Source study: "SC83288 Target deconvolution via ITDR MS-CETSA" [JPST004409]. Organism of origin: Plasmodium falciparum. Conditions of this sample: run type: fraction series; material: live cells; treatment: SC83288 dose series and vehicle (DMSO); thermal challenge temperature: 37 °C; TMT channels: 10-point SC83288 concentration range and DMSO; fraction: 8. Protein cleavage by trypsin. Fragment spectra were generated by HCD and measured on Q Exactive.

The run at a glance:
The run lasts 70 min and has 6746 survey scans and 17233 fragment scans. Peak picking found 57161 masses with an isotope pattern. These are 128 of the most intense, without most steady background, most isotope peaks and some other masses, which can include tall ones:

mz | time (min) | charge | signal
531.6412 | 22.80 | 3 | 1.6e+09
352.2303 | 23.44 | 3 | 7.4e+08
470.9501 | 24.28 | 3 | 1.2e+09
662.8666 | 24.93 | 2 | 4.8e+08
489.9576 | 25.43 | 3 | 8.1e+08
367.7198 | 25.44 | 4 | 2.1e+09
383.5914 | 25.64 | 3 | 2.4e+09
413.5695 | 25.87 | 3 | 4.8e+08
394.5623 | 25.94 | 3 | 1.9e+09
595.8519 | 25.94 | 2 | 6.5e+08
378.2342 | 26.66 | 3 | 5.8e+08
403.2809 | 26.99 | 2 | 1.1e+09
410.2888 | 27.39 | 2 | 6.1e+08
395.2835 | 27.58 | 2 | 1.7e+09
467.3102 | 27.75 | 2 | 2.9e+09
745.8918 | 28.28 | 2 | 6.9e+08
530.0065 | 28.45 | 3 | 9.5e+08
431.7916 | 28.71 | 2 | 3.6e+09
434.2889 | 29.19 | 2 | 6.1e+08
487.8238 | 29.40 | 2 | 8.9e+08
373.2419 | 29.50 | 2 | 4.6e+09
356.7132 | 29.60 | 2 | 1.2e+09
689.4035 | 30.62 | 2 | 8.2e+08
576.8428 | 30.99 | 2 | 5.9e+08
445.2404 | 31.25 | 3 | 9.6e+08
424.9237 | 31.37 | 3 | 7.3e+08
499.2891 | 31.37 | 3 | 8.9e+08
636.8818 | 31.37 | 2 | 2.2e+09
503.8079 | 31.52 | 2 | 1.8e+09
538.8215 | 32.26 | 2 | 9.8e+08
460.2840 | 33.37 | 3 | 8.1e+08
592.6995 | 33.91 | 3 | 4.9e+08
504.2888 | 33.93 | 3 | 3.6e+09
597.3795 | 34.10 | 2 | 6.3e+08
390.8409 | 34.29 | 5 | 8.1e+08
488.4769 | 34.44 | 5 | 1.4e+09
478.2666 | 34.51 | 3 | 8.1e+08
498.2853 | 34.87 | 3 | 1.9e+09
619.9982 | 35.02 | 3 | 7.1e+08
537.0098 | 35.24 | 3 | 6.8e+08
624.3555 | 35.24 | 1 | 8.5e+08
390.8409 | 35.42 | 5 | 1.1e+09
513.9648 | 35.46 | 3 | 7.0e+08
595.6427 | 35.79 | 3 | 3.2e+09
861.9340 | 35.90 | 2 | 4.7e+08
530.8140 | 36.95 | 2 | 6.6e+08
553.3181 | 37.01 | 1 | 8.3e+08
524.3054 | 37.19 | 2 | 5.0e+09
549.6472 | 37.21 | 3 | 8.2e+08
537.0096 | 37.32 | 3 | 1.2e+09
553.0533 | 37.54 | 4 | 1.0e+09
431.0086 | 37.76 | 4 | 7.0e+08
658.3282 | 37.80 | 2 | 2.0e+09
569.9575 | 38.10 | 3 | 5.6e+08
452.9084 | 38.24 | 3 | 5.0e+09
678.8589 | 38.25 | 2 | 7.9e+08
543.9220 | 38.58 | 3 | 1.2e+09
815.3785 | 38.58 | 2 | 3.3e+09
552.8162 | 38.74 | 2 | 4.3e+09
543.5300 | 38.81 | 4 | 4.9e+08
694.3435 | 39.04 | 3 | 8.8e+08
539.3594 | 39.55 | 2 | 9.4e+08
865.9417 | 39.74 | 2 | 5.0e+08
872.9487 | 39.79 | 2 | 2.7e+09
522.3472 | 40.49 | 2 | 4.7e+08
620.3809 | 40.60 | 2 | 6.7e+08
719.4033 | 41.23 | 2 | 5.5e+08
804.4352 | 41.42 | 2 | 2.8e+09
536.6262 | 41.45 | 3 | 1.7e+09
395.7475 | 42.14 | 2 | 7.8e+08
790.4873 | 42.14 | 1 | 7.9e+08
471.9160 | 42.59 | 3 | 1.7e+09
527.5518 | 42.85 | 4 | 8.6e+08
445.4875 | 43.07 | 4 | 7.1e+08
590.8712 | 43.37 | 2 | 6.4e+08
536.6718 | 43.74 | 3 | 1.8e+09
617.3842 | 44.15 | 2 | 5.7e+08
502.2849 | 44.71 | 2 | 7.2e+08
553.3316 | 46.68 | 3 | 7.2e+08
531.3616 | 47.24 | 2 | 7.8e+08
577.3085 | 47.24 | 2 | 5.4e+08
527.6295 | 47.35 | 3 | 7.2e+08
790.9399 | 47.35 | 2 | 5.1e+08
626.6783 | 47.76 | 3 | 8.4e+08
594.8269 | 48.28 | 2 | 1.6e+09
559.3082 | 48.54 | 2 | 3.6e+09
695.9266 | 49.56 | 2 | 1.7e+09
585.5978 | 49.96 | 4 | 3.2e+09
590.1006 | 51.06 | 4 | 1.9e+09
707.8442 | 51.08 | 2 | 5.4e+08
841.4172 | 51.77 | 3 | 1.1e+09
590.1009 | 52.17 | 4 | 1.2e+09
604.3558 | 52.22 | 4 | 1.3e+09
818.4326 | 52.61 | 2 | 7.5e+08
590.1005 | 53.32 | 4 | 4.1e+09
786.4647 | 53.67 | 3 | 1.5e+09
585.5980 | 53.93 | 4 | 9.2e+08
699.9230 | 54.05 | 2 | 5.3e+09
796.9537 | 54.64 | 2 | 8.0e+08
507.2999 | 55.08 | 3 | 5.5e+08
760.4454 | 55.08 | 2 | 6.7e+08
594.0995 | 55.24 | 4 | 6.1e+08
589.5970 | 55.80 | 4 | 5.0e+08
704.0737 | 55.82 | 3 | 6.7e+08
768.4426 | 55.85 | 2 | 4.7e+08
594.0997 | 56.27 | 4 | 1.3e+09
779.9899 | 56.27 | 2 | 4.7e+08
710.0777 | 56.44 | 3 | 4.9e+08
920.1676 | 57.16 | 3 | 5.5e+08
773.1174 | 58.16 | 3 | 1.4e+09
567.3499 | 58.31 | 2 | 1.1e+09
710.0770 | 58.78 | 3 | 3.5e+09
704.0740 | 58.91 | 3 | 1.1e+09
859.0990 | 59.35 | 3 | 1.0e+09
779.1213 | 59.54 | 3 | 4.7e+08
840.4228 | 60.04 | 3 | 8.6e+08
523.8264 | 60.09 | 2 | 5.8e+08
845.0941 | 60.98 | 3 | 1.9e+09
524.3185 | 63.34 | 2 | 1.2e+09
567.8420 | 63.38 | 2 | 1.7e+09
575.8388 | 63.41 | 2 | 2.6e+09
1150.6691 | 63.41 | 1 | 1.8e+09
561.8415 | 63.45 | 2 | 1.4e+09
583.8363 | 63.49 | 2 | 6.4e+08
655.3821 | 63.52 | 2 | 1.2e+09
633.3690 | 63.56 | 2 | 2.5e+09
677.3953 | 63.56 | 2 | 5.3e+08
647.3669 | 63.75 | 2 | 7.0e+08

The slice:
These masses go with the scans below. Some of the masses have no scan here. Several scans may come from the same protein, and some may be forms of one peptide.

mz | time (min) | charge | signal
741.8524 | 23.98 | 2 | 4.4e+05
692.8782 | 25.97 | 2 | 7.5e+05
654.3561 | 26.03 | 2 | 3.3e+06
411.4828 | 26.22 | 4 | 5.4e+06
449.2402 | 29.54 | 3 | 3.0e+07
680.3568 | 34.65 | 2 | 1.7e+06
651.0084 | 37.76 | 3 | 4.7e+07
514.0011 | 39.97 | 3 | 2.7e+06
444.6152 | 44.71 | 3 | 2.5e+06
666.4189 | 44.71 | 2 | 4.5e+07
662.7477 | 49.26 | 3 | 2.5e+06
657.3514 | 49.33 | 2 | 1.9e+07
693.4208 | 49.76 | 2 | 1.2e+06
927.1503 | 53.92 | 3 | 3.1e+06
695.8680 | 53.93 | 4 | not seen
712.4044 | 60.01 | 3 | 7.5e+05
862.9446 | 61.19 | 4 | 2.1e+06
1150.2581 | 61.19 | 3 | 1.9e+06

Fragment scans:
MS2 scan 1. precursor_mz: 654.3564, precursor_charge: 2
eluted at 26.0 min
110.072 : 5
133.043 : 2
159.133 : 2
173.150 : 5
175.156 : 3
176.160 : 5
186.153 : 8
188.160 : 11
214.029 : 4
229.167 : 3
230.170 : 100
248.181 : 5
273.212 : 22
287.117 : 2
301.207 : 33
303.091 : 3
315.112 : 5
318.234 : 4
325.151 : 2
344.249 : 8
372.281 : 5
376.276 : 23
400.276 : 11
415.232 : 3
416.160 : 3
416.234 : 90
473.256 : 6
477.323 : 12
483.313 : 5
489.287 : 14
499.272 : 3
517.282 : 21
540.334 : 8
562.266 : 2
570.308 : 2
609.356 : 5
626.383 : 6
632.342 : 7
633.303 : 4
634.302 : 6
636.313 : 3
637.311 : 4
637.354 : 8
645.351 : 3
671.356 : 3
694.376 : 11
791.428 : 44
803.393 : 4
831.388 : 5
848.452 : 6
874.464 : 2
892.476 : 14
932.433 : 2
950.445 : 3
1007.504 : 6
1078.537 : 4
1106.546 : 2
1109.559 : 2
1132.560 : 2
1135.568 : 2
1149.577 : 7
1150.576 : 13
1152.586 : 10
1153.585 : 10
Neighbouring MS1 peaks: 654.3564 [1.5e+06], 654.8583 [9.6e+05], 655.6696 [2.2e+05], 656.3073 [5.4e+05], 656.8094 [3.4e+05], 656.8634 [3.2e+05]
Fragment matches: 376.28 is y1, 477.32 is y2, 637.35 is y3, 694.38 is y4, 791.43 is y5, 892.48 is y6, 1007.50 is y7, 301.21 is b1, 416.23 is b2, 517.28 is b3, 671.36 is b5, 831.39 is b6, 932.43 is b7, 874.46 is y6-H2O, 499.27 is b3-H2O, 273.21 is a1, 489.29 is a3, 803.39 is a6, 645.35 is prec-H2O(2+), 315.11 is PGC(cam) internal, 416.16 is TPGC(cam) internal, 133.04 is imm C(cam), 230.17 is cleaved tag
Shortlist:
1. (tmt)-AN(deam)TPGC(cam)TK(tmt) [high]

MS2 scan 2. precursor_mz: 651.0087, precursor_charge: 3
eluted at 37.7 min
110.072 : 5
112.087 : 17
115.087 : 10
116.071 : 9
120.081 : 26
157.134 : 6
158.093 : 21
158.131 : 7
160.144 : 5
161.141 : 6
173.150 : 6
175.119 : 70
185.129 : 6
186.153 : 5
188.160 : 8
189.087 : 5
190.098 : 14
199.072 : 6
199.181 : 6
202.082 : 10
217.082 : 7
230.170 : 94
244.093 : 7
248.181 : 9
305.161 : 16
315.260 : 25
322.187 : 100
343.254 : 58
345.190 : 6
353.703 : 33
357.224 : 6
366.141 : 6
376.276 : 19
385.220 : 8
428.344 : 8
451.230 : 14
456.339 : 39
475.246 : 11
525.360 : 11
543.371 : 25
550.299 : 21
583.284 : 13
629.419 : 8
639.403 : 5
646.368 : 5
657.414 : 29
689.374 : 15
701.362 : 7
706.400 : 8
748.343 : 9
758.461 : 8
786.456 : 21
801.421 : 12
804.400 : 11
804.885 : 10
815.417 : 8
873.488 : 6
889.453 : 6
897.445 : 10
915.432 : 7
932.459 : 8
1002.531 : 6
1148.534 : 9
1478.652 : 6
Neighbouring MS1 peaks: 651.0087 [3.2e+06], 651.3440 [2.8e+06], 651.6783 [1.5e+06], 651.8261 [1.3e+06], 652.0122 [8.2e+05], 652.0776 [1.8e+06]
Fragment matches: 175.12 is y1, 322.19 is y2, 451.23 is y3, 550.30 is y4, 706.40 is y5, 353.70 is y5(2+), 475.25 is y7(2+), 583.28 is y9(2+), 748.34 is y12(2+), 804.89 is y13(2+), 343.25 is b1, 456.34 is b2, 543.37 is b3, 657.41 is b4, 786.46 is b5, 873.49 is b6, 1002.53 is b7, 701.36 is b10(2+), 815.42 is b12(2+), 158.09 is y1-NH3, 305.16 is y2-NH3, 689.37 is y5-NH3, 345.19 is y5-NH3(2+), 804.40 is y6-NH3, 932.46 is y7-NH3, 1148.53 is y9-NH3, 1478.65 is y12-NH3, 525.36 is b3-H2O, 639.40 is b4-H2O, 315.26 is a1, 428.34 is a2, 629.42 is a4, 758.46 is a5, 189.09 is ES-CO internal, 199.07 is ES-H2O internal, 202.08 is SN internal, 217.08 is ES internal, 244.09 is NE internal, 385.22 is RVE internal, 112.09 is imm R-NH3, 120.08 is imm F, 230.17 is cleaved tag
Shortlist:
1. (tmt)-LISNESEQDRVEFR [high]

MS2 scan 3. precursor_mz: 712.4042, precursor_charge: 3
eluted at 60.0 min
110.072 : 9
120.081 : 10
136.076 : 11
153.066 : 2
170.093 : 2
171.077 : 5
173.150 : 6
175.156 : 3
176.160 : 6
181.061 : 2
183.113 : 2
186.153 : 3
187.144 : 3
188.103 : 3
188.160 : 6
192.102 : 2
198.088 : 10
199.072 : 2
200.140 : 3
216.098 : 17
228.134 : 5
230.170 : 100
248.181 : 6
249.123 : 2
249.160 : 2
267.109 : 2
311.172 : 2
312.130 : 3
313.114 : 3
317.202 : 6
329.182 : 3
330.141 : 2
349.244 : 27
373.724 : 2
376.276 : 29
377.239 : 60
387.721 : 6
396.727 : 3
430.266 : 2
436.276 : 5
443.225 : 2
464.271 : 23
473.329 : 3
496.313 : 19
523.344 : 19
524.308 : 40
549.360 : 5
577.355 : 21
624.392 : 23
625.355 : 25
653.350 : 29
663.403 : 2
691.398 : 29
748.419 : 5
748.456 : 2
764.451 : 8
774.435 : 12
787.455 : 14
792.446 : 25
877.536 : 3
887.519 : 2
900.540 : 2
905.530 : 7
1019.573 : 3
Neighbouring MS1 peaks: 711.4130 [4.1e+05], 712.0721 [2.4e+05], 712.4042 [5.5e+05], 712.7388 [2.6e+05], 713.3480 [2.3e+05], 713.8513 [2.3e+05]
Fragment matches: 376.28 is y1, 523.34 is y2, 624.39 is y3, 787.46 is y4, 900.54 is y5, 317.20 is b1, 464.27 is b2, 577.36 is b3, 691.40 is b4, 792.45 is b5, 905.53 is b6, 1019.57 is b7, 774.44 is b5-H2O, 887.52 is b6-H2O, 436.28 is a2, 549.36 is a3, 663.40 is a4, 764.45 is a5, 877.54 is a6, 311.17 is INT-H2O internal, 312.13 is NTN-H2O internal, 329.18 is INT internal, 330.14 is NTN internal, 443.23 is NTIN internal, 120.08 is imm F, 136.08 is imm Y, 230.17 is cleaved tag
Shortlist:
1. (tmt)-SFINTINTNLYTFK(tmt) selected as M+1 [high]

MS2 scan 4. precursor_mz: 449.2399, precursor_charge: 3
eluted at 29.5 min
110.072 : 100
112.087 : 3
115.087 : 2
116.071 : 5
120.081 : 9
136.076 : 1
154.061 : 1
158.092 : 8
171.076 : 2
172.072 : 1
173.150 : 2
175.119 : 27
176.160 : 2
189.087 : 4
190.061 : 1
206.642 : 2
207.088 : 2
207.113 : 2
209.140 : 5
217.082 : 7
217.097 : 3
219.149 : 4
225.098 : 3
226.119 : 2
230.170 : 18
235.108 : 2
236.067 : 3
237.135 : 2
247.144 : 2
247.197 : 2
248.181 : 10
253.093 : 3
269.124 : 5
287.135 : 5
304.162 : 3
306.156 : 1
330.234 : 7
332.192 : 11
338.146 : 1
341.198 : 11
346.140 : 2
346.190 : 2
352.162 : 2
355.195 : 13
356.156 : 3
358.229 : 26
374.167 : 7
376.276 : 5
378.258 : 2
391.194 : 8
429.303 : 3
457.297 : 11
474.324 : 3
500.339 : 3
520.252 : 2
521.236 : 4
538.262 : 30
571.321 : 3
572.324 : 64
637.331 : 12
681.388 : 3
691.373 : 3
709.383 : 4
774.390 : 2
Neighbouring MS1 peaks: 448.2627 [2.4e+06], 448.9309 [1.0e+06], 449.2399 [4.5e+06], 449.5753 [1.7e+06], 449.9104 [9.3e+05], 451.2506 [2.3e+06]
Fragment matches: 175.12 is y1, 304.16 is y2, 391.19 is y3, 538.26 is y4, 637.33 is y5, 774.39 is y6, 358.23 is b1, 457.30 is b2, 572.32 is b3, 709.38 is b4, 355.20 is b4(2+), 158.09 is y1-NH3, 287.14 is y2-NH3, 374.17 is y3-NH3, 520.25 is y4-H2O, 521.24 is y4-NH3, 691.37 is b4-H2O, 346.19 is b4-H2O(2+), 330.23 is a1, 429.30 is a2, 681.39 is a4, 189.09 is SE-CO internal, 207.11 is FS-CO internal, 209.14 is HV-CO internal, 217.08 is SE internal, 217.10 is FS-H2O internal, 219.15 is VF-CO internal, 225.10 is DH-CO internal, 235.11 is FS internal, 237.14 is HV internal, 247.14 is VF internal, 253.09 is DH internal, 352.16 is VDH internal, 110.07 is imm H, 112.09 is imm R-NH3, 120.08 is imm F, 230.17 is cleaved tag
Shortlist:
1. (tmt)-QVDHVFSER [high]

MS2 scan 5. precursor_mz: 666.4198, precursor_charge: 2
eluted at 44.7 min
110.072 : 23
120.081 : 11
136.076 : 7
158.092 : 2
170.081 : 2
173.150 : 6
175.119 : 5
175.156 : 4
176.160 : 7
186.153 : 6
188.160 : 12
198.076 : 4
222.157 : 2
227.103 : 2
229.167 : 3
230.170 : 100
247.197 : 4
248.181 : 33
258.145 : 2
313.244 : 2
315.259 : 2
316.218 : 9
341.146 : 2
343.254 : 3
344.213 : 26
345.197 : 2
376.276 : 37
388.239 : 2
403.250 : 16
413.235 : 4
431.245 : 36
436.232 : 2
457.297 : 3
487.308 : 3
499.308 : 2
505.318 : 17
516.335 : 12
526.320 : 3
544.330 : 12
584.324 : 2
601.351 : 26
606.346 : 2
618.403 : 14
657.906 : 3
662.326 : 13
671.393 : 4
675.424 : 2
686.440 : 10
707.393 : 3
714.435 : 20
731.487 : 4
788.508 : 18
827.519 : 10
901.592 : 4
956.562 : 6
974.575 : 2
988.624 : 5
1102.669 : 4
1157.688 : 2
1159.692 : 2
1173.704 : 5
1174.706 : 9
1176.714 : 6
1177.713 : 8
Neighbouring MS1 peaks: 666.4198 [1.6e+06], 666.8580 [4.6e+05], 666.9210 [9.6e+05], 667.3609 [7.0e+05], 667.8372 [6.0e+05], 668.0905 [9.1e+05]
Fragment matches: 376.28 is y1, 505.32 is y2, 618.40 is y3, 731.49 is y4, 788.51 is y5, 901.59 is y6, 988.62 is y7, 344.21 is b1, 431.25 is b2, 544.33 is b3, 601.35 is b4, 714.44 is b5, 827.52 is b6, 956.56 is b7, 487.31 is y2-H2O, 413.24 is b2-H2O, 526.32 is b3-H2O, 584.32 is b4-NH3, 316.22 is a1, 403.25 is a2, 516.34 is a3, 686.44 is a5, 657.91 is prec-NH3(2+), 258.15 is SIG internal, 230.17 is cleaved tag
Shortlist:
1. (tmt)-NSIGLLEK(tmt) [high]

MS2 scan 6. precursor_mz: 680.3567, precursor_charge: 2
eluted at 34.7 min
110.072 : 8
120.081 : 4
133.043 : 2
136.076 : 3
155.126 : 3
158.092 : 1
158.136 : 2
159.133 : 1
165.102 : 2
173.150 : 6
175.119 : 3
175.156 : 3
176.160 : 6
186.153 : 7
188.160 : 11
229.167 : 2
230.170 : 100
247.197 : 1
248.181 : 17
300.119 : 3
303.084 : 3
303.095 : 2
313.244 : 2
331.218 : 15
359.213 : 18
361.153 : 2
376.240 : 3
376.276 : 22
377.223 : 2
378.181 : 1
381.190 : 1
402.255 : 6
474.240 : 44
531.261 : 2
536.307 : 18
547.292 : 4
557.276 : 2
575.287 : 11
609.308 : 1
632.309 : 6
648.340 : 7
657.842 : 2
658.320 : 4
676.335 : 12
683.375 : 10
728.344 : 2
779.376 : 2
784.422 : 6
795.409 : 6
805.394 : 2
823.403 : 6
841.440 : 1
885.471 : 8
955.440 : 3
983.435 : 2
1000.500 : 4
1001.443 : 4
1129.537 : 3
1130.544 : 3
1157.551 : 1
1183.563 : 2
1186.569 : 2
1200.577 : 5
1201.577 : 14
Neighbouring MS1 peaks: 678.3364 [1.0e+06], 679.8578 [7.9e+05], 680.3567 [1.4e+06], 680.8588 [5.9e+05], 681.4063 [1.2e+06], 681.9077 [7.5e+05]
Fragment matches: 376.28 is y1, 536.31 is y2, 683.38 is y3, 784.42 is y4, 885.47 is y5, 1000.50 is y6, 359.21 is b1, 474.24 is b2, 575.29 is b3, 676.34 is b4, 823.40 is b5, 983.44 is b6, 557.28 is b3-H2O, 658.32 is b4-H2O, 805.39 is b5-H2O, 331.22 is a1, 547.29 is a3, 648.34 is a4, 795.41 is a5, 955.44 is a6, 120.08 is imm F, 133.04 is imm C(cam), 230.17 is cleaved tag
Shortlist:
1. (tmt)-EDTTFC(cam)K(tmt) selected as M+1 [high]

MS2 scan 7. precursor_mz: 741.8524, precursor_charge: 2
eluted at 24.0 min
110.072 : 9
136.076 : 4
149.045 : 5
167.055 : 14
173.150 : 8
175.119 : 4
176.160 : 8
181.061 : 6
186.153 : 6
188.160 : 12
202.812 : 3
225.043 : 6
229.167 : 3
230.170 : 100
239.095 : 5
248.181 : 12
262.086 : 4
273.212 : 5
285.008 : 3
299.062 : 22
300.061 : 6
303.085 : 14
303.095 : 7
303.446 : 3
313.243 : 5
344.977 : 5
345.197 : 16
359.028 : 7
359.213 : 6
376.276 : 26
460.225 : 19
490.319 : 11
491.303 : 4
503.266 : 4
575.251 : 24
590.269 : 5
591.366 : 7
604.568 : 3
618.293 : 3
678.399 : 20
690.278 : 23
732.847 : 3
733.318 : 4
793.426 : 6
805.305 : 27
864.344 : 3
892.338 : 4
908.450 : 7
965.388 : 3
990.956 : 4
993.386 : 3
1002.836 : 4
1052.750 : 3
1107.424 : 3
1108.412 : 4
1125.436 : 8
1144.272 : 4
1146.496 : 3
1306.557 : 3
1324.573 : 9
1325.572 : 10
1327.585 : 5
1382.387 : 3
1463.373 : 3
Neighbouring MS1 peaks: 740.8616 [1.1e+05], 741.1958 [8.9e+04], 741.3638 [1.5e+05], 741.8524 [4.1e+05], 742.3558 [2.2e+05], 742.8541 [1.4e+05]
Fragment matches: 376.28 is y1, 490.32 is y2, 591.37 is y3, 678.40 is y4, 793.43 is y5, 908.45 is y6, 345.20 is b1, 460.23 is b2, 575.25 is b3, 690.28 is b4, 805.31 is b5, 892.34 is b6, 993.39 is b7, 1107.42 is b8, 864.34 is a6, 965.39 is a7, 732.85 is prec-H2O(2+), 230.17 is cleaved tag
Shortlist:
1. (tmt)-DDDDDSTNK(tmt) [high]

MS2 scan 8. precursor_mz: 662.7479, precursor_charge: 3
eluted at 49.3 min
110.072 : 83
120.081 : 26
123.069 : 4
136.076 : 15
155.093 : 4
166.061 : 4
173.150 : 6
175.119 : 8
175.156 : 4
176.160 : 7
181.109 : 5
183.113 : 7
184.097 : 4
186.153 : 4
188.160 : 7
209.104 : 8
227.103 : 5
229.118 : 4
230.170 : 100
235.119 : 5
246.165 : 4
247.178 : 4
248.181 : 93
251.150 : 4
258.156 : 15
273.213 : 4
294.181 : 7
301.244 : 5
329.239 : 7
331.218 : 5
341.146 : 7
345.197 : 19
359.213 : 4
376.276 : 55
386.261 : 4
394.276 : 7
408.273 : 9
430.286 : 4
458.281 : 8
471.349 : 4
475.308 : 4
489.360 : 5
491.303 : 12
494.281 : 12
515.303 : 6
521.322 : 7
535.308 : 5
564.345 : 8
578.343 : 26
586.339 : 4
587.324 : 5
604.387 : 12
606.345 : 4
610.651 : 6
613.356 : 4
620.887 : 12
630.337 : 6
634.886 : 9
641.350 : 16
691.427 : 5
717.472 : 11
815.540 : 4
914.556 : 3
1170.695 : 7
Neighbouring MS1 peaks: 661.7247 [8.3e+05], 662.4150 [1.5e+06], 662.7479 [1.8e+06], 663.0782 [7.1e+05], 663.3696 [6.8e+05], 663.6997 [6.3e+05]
Fragment matches: 376.28 is y1, 491.30 is y2, 604.39 is y3, 717.47 is y4, 1170.70 is y8, 345.20 is b1, 458.28 is b2, 815.54 is b3, 408.27 is b3(2+), 521.32 is b5(2+), 578.34 is b6(2+), 634.89 is b7(2+), 691.43 is b8(2+), 294.18 is y3-NH3(2+), 430.29 is a2, 341.15 is PEN internal, 230.17 is cleaved tag
Shortlist:
1. (tmt)-DLK(tmt)PENILLDK(tmt) selected as M+1 [fairly high]

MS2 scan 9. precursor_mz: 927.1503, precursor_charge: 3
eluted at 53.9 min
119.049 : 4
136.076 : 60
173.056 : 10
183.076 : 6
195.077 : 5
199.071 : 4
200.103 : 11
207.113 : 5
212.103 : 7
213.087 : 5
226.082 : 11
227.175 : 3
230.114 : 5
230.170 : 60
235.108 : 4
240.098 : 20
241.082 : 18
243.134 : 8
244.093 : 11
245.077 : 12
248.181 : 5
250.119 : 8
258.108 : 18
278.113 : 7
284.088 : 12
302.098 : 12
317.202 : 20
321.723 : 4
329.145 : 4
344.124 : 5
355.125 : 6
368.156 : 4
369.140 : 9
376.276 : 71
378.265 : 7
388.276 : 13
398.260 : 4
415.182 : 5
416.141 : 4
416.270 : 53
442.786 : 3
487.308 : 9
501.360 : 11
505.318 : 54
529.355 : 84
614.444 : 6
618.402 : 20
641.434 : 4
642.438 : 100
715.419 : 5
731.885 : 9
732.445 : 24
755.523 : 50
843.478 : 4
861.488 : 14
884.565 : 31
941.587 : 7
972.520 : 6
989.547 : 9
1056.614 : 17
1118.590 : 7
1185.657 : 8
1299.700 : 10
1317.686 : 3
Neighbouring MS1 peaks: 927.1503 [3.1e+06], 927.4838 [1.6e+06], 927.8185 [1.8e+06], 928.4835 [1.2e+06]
Fragment matches: 376.28 is y1, 505.32 is y2, 618.40 is y3, 732.45 is y4, 861.49 is y5, 989.55 is y6, 1118.59 is y7, 1317.69 is y9, 317.20 is b1, 416.27 is b2, 529.36 is b3, 642.44 is b4, 755.52 is b5, 884.57 is b6, 941.59 is b7, 1056.61 is b8, 1185.66 is b9, 1299.70 is b10, 487.31 is y2-H2O, 715.42 is y4-NH3, 843.48 is y5-H2O, 972.52 is y6-NH3, 398.26 is b2-H2O, 388.28 is a2, 501.36 is a3, 614.44 is a4, 173.06 is GD internal, 200.10 is AQ internal, 207.11 is YA-CO internal, 226.08 is EN-H2O internal, 227.18 is IL internal, 230.11 is QE-CO internal, 235.11 is YA internal, 240.10 is QE-H2O internal, 243.13 is LE internal, 244.09 is EN internal, 245.08 is DE internal, 250.12 is NY-CO internal, 258.11 is QE internal, 278.11 is NY internal, 284.09 is EGD-H2O internal, 302.10 is EGD internal, 329.15 is AQE internal, 415.18 is LEGD internal, 416.14 is GDEN internal, 136.08 is imm Y, 230.17 is cleaved tag
Shortlist:
1. (tmt)-SVILLEGDENYAQEQENLEK(tmt) [high]

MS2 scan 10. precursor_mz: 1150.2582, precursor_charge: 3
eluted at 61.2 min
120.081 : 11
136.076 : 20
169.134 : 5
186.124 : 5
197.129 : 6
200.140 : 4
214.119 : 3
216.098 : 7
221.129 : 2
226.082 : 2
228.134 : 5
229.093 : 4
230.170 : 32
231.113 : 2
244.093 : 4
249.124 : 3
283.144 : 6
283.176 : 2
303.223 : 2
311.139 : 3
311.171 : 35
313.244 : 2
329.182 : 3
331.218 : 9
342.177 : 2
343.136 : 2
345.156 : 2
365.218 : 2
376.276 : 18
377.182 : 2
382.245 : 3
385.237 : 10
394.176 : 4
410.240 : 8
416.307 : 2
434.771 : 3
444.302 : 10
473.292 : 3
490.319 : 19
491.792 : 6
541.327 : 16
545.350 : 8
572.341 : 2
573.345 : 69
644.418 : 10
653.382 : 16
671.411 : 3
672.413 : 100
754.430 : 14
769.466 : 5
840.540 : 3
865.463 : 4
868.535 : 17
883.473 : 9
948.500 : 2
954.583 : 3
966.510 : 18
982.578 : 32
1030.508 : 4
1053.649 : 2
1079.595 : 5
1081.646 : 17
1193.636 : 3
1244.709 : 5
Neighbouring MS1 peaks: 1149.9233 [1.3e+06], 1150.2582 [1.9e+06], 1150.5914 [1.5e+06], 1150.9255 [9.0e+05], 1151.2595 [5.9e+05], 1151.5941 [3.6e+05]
Fragment matches: 376.28 is y1, 490.32 is y2, 653.38 is y3, 754.43 is y4, 883.47 is y5, 1030.51 is y6, 331.22 is b1, 444.30 is b2, 573.35 is b3, 672.41 is b4, 769.47 is b5, 868.54 is b6, 982.58 is b7, 1081.65 is b8, 1244.71 is b9, 473.29 is y2-NH3, 865.46 is y5-H2O, 966.51 is y6-CH4SO, 1079.60 is y7-CH4SO, 1193.64 is y8-CH4SO, 303.22 is a1, 416.31 is a2, 545.35 is a3, 644.42 is a4, 840.54 is a6, 954.58 is a7, 1053.65 is a8, 169.13 is VP-CO internal, 186.12 is VN-CO internal, 197.13 is VP internal, 200.14 is NI-CO internal, 214.12 is VN internal, 216.10 is TN internal, 221.13 is FT-CO internal, 226.08 is NE-H2O internal, 228.13 is NI internal, 229.09 is NN internal, 231.11 is FT-H2O internal, 244.09 is NE internal, 249.12 is FT internal, 283.14 is YF-CO internal, 311.14 is YF internal, 311.17 is PVN internal, 329.18 is TNI internal, 342.18 is NIN internal, 343.14 is NNN internal, 377.18 is NVY internal, 410.24 is VPVN internal, 120.08 is imm F, 136.08 is imm Y, 230.17 is cleaved tag
Shortlist:
1. (tmt)-TLEVPVNVYFTNINENNNIM(ox)ETYNK(tmt) selected as M+1 [fairly high]

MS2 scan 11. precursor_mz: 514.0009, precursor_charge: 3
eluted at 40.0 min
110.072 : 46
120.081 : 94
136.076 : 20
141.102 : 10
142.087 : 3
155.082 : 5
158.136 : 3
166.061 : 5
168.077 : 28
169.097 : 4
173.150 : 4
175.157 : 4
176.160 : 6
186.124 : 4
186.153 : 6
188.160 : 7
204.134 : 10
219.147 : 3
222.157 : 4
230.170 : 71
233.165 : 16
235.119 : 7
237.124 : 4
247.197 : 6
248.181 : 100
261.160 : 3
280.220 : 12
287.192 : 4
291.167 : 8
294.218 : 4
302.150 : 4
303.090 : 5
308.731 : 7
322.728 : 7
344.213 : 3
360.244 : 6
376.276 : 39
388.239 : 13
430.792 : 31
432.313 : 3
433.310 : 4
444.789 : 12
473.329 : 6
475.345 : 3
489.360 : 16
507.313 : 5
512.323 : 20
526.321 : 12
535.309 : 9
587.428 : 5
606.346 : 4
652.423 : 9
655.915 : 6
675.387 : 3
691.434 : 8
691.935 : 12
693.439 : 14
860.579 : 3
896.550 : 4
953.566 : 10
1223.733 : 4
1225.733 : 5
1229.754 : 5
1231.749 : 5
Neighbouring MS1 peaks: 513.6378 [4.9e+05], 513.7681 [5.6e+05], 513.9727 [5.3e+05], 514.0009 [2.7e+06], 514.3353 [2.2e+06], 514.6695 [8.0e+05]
Fragment matches: 376.28 is y1, 489.36 is y2, 652.42 is y3, 896.55 is y5, 953.57 is y6, 587.43 is b1, 294.22 is b1(2+), 322.73 is b2(2+), 444.79 is b4(2+), 526.32 is b5(2+), 302.15 is GPF internal, 120.08 is imm F, 136.08 is imm Y, 230.17 is cleaved tag
Shortlist:
1. (tmt)-K(tmt)GPFYIK(tmt) [fairly high]

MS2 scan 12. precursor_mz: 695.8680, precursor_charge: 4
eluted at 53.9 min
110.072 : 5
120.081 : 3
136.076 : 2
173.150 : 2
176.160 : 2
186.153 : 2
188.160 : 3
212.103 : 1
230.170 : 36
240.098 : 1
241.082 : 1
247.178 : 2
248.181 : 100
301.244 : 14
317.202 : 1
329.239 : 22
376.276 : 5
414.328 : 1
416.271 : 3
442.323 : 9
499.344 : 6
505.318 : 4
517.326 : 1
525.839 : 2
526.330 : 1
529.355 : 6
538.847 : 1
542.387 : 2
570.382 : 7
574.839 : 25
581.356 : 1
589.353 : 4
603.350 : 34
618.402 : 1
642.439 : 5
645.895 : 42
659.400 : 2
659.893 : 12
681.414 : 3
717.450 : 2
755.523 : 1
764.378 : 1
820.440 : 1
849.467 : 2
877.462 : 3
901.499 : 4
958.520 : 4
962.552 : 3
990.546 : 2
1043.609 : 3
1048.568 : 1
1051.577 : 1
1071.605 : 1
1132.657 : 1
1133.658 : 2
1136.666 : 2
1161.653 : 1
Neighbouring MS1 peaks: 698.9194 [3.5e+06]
Fragment matches: 376.28 is y1, 505.32 is y2, 618.40 is y3, 317.20 is b1, 416.27 is b2, 529.36 is b3, 642.44 is b4, 755.52 is b5, 136.08 is imm Y, 230.17 is cleaved tag
Shortlist:
1. (tmt)-SVILLEGDENYAQEQENLEK(tmt) selected as M+1 [fairly high]

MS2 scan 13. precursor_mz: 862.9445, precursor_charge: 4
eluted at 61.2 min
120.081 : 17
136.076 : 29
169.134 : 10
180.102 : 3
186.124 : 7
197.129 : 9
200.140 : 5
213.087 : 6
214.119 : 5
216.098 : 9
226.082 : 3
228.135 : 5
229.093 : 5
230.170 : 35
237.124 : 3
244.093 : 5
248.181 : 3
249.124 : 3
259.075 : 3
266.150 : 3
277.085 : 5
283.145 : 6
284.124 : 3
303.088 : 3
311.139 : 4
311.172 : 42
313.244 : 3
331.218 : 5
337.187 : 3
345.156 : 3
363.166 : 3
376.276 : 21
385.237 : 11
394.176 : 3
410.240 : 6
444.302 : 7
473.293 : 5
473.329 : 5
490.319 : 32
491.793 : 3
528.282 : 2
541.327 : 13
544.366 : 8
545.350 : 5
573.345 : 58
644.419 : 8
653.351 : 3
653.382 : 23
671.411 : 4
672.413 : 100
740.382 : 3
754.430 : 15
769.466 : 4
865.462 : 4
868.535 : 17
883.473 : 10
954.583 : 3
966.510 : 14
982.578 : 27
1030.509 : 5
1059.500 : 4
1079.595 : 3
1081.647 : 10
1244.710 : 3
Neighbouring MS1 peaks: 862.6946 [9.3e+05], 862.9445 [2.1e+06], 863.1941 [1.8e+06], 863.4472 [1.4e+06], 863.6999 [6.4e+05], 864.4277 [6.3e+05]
Fragment matches: 376.28 is y1, 490.32 is y2, 653.38 is y3, 754.43 is y4, 883.47 is y5, 1030.51 is y6, 331.22 is b1, 444.30 is b2, 573.35 is b3, 672.41 is b4, 769.47 is b5, 868.54 is b6, 982.58 is b7, 1081.65 is b8, 1244.71 is b9, 473.29 is y2-NH3, 865.46 is y5-H2O, 966.51 is y6-CH4SO, 1079.60 is y7-CH4SO, 545.35 is a3, 644.42 is a4, 954.58 is a7, 169.13 is VP-CO internal, 186.12 is VN-CO internal, 197.13 is VP internal, 200.14 is NI-CO internal, 214.12 is VN internal, 216.10 is TN internal, 226.08 is NE-H2O internal, 228.14 is NI internal, 229.09 is NN internal, 244.09 is NE internal, 249.12 is FT internal, 259.08 is M(ox)E-H2O internal, 277.09 is M(ox)E internal, 283.15 is YF-CO internal, 311.14 is YF internal, 311.17 is PVN internal, 345.16 is FTN-H2O internal, 363.17 is FTN internal, 410.24 is VPVN internal, 120.08 is imm F, 136.08 is imm Y, 230.17 is cleaved tag
Shortlist:
1. (tmt)-TLEVPVNVYFTNINENNNIM(ox)ETYNK(tmt) selected as M+1 [fairly high]

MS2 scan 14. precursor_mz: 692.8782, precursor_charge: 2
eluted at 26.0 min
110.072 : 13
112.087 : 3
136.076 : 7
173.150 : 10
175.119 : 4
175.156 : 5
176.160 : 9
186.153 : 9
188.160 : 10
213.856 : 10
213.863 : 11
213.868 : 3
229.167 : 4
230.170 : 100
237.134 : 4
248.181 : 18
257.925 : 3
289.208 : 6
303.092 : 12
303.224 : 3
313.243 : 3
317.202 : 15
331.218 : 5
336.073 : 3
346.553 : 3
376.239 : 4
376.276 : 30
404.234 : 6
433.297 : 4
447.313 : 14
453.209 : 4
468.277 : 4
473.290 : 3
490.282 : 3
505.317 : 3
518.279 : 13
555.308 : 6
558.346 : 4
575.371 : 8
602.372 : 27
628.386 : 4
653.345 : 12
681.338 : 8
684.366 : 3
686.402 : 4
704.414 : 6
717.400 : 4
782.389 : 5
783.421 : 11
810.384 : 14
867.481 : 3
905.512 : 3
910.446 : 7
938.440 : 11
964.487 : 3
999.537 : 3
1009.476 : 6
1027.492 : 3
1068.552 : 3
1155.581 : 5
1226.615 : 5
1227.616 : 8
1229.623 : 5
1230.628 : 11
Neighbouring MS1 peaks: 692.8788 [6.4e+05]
Fragment matches: 376.28 is y1, 447.31 is y2, 575.37 is y3, 704.41 is y4, 867.48 is y5, 1068.55 is y7, 317.20 is b1, 404.23 is b2, 518.28 is b3, 681.34 is b4, 810.38 is b5, 938.44 is b6, 1009.48 is b7, 558.35 is y3-NH3, 686.40 is y4-H2O, 964.49 is y6-NH3, 289.21 is a1, 376.24 is a2, 490.28 is a3, 653.35 is a4, 782.39 is a5, 910.45 is a6, 684.37 is prec-NH3(2+), 136.08 is imm Y, 230.17 is cleaved tag
Shortlist:
1. (tmt)-SSNYEQAK(tmt) [high]

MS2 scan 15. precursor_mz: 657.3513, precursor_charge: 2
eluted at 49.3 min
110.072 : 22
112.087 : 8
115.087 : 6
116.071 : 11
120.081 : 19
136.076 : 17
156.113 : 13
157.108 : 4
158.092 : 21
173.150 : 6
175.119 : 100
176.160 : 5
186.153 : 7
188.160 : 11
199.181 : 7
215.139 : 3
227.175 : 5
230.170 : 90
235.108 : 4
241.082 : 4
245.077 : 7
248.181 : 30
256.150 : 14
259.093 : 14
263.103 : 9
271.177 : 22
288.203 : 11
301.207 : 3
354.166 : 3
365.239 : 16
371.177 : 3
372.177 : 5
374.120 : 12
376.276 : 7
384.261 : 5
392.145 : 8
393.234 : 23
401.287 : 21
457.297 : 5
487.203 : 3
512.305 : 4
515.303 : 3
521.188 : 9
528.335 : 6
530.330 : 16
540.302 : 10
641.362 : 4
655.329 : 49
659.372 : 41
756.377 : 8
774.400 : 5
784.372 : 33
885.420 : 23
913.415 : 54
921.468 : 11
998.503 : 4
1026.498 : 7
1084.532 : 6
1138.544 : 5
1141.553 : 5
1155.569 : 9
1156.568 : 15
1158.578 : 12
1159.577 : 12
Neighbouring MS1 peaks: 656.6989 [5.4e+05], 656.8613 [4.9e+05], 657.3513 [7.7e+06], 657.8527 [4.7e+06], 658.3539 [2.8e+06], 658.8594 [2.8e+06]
Fragment matches: 175.12 is y1, 288.20 is y2, 401.29 is y3, 530.33 is y4, 659.37 is y5, 774.40 is y6, 921.47 is y7, 393.23 is b1, 540.30 is b2, 655.33 is b3, 784.37 is b4, 913.42 is b5, 1026.50 is b6, 157.11 is y1-H2O, 158.09 is y1-NH3, 271.18 is y2-NH3, 384.26 is y3-NH3, 641.36 is y5-H2O, 365.24 is a1, 512.31 is a2, 756.38 is a4, 885.42 is a5, 998.50 is a6, 199.18 is IL-CO internal, 227.18 is IL internal, 235.11 is FD-CO internal, 241.08 is EE-H2O internal, 245.08 is DE internal, 259.09 is EE internal, 263.10 is FD internal, 354.17 is EEI-H2O internal, 372.18 is EEI internal, 374.12 is DEE internal, 392.15 is FDE internal, 487.20 is DEEI internal, 521.19 is FDEE internal, 112.09 is imm R-NH3, 120.08 is imm F, 136.08 is imm Y, 230.17 is cleaved tag
Shortlist:
1. (tmt)-YFDEEILR [high]

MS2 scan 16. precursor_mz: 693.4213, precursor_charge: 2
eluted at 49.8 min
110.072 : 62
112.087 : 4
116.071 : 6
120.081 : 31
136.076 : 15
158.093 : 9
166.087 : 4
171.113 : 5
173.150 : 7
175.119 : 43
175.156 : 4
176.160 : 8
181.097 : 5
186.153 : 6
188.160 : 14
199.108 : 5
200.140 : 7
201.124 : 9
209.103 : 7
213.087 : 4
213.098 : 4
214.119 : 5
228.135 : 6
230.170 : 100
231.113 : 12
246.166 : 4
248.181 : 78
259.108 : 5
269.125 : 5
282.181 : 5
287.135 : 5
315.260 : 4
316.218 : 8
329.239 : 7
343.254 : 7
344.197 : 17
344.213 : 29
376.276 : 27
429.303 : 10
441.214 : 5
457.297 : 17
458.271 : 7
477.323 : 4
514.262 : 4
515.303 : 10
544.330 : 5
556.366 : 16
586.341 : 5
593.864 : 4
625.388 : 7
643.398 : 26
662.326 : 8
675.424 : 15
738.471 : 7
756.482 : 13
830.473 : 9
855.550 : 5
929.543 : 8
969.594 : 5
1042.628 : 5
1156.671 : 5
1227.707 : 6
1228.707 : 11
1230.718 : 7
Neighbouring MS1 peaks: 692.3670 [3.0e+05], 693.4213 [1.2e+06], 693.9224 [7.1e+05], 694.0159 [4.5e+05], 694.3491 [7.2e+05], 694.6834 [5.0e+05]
Fragment matches: 175.12 is y1, 830.47 is y7, 929.54 is y8, 1042.63 is y9, 344.21 is b1, 457.30 is b2, 556.37 is b3, 643.40 is b4, 756.48 is b5, 855.55 is b6, 969.59 is b7, 158.09 is y1-NH3, 287.14 is y2-NH3, 514.26 is y4-NH3, 625.39 is b4-H2O, 738.47 is b5-H2O, 316.22 is a1, 429.30 is a2, 112.09 is imm R-NH3, 230.17 is cleaved tag
Shortlist:
1. (tmt)-NIVSIVNIER [high]

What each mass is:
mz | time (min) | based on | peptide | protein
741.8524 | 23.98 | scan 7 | (tmt)-DDDDDSTNK(tmt) | Exported protein 3 (Q8IJF6)
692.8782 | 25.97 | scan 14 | (tmt)-SSNYEQAK(tmt) | Exported protein 3 (Q8IJF6)
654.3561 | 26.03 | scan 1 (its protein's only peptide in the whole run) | (tmt)-AN(deam)TPGC(cam)TK(tmt) | MCP1 (rests on one peptide)
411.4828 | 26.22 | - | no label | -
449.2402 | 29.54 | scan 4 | (tmt)-QVDHVFSER | PfPKA
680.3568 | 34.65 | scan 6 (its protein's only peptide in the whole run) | (tmt)-EDTTFC(cam)K(tmt) selected as M+1 | Translation initiation factor SUI1, putative (Q8I375) (rests on one peptide)
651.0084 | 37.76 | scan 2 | (tmt)-LISNESEQDRVEFR | FLN
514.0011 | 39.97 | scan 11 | (tmt)-K(tmt)GPFYIK(tmt) | FLN
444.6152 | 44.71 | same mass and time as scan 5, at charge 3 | (tmt)-NSIGLLEK(tmt) | FLN
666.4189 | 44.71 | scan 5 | (tmt)-NSIGLLEK(tmt) | FLN
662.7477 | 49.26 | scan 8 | (tmt)-DLK(tmt)PENILLDK(tmt) selected as M+1 | PfPKA
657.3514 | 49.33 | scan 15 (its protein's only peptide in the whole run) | (tmt)-YFDEEILR | HSP20-like chaperone, putative (C0H473) (rests on one peptide)
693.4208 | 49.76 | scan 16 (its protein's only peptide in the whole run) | (tmt)-NIVSIVNIER | Translation initiation factor SUI1, putative (Q8I375) (rests on one peptide)
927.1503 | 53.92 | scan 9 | (tmt)-SVILLEGDENYAQEQENLEK(tmt) | FLN
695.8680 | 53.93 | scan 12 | (tmt)-SVILLEGDENYAQEQENLEK(tmt) selected as M+1 | FLN
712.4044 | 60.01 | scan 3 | (tmt)-SFINTINTNLYTFK(tmt) selected as M+1 | FLN
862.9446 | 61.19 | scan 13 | (tmt)-TLEVPVNVYFTNINENNNIM(ox)ETYNK(tmt) selected as M+1 | FLN
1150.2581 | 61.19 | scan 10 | (tmt)-TLEVPVNVYFTNINENNNIM(ox)ETYNK(tmt) selected as M+1 | FLN

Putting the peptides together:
- Scans 2, 3, 5, 9, 10, 11, 12 and 13: 6 peptides of Falcilysin (FLN, Q76NL8). These scans cover residues 38-51, 146-153, 345-351, 580-599, 652-676 and 1125-1138 of its 1193 residues.
- Scans 4 and 8: 2 peptides of cAMP-dependent protein kinase (PfPKA, O15906). These scans cover residues 76-84 and 158-168 of its 342 residues.
- Scans 6 and 16: 2 peptides of Translation initiation factor SUI1, putative (PF3D7_0907600, Q8I375). These scans cover residues 45-51 and 542-551 of its 818 residues.
- Scans 7 and 14: 2 peptides of Exported protein 3 (PF3D7_1024800, Q8IJF6). These scans cover residues 820-827 and 1373-1381 of its 1464 residues.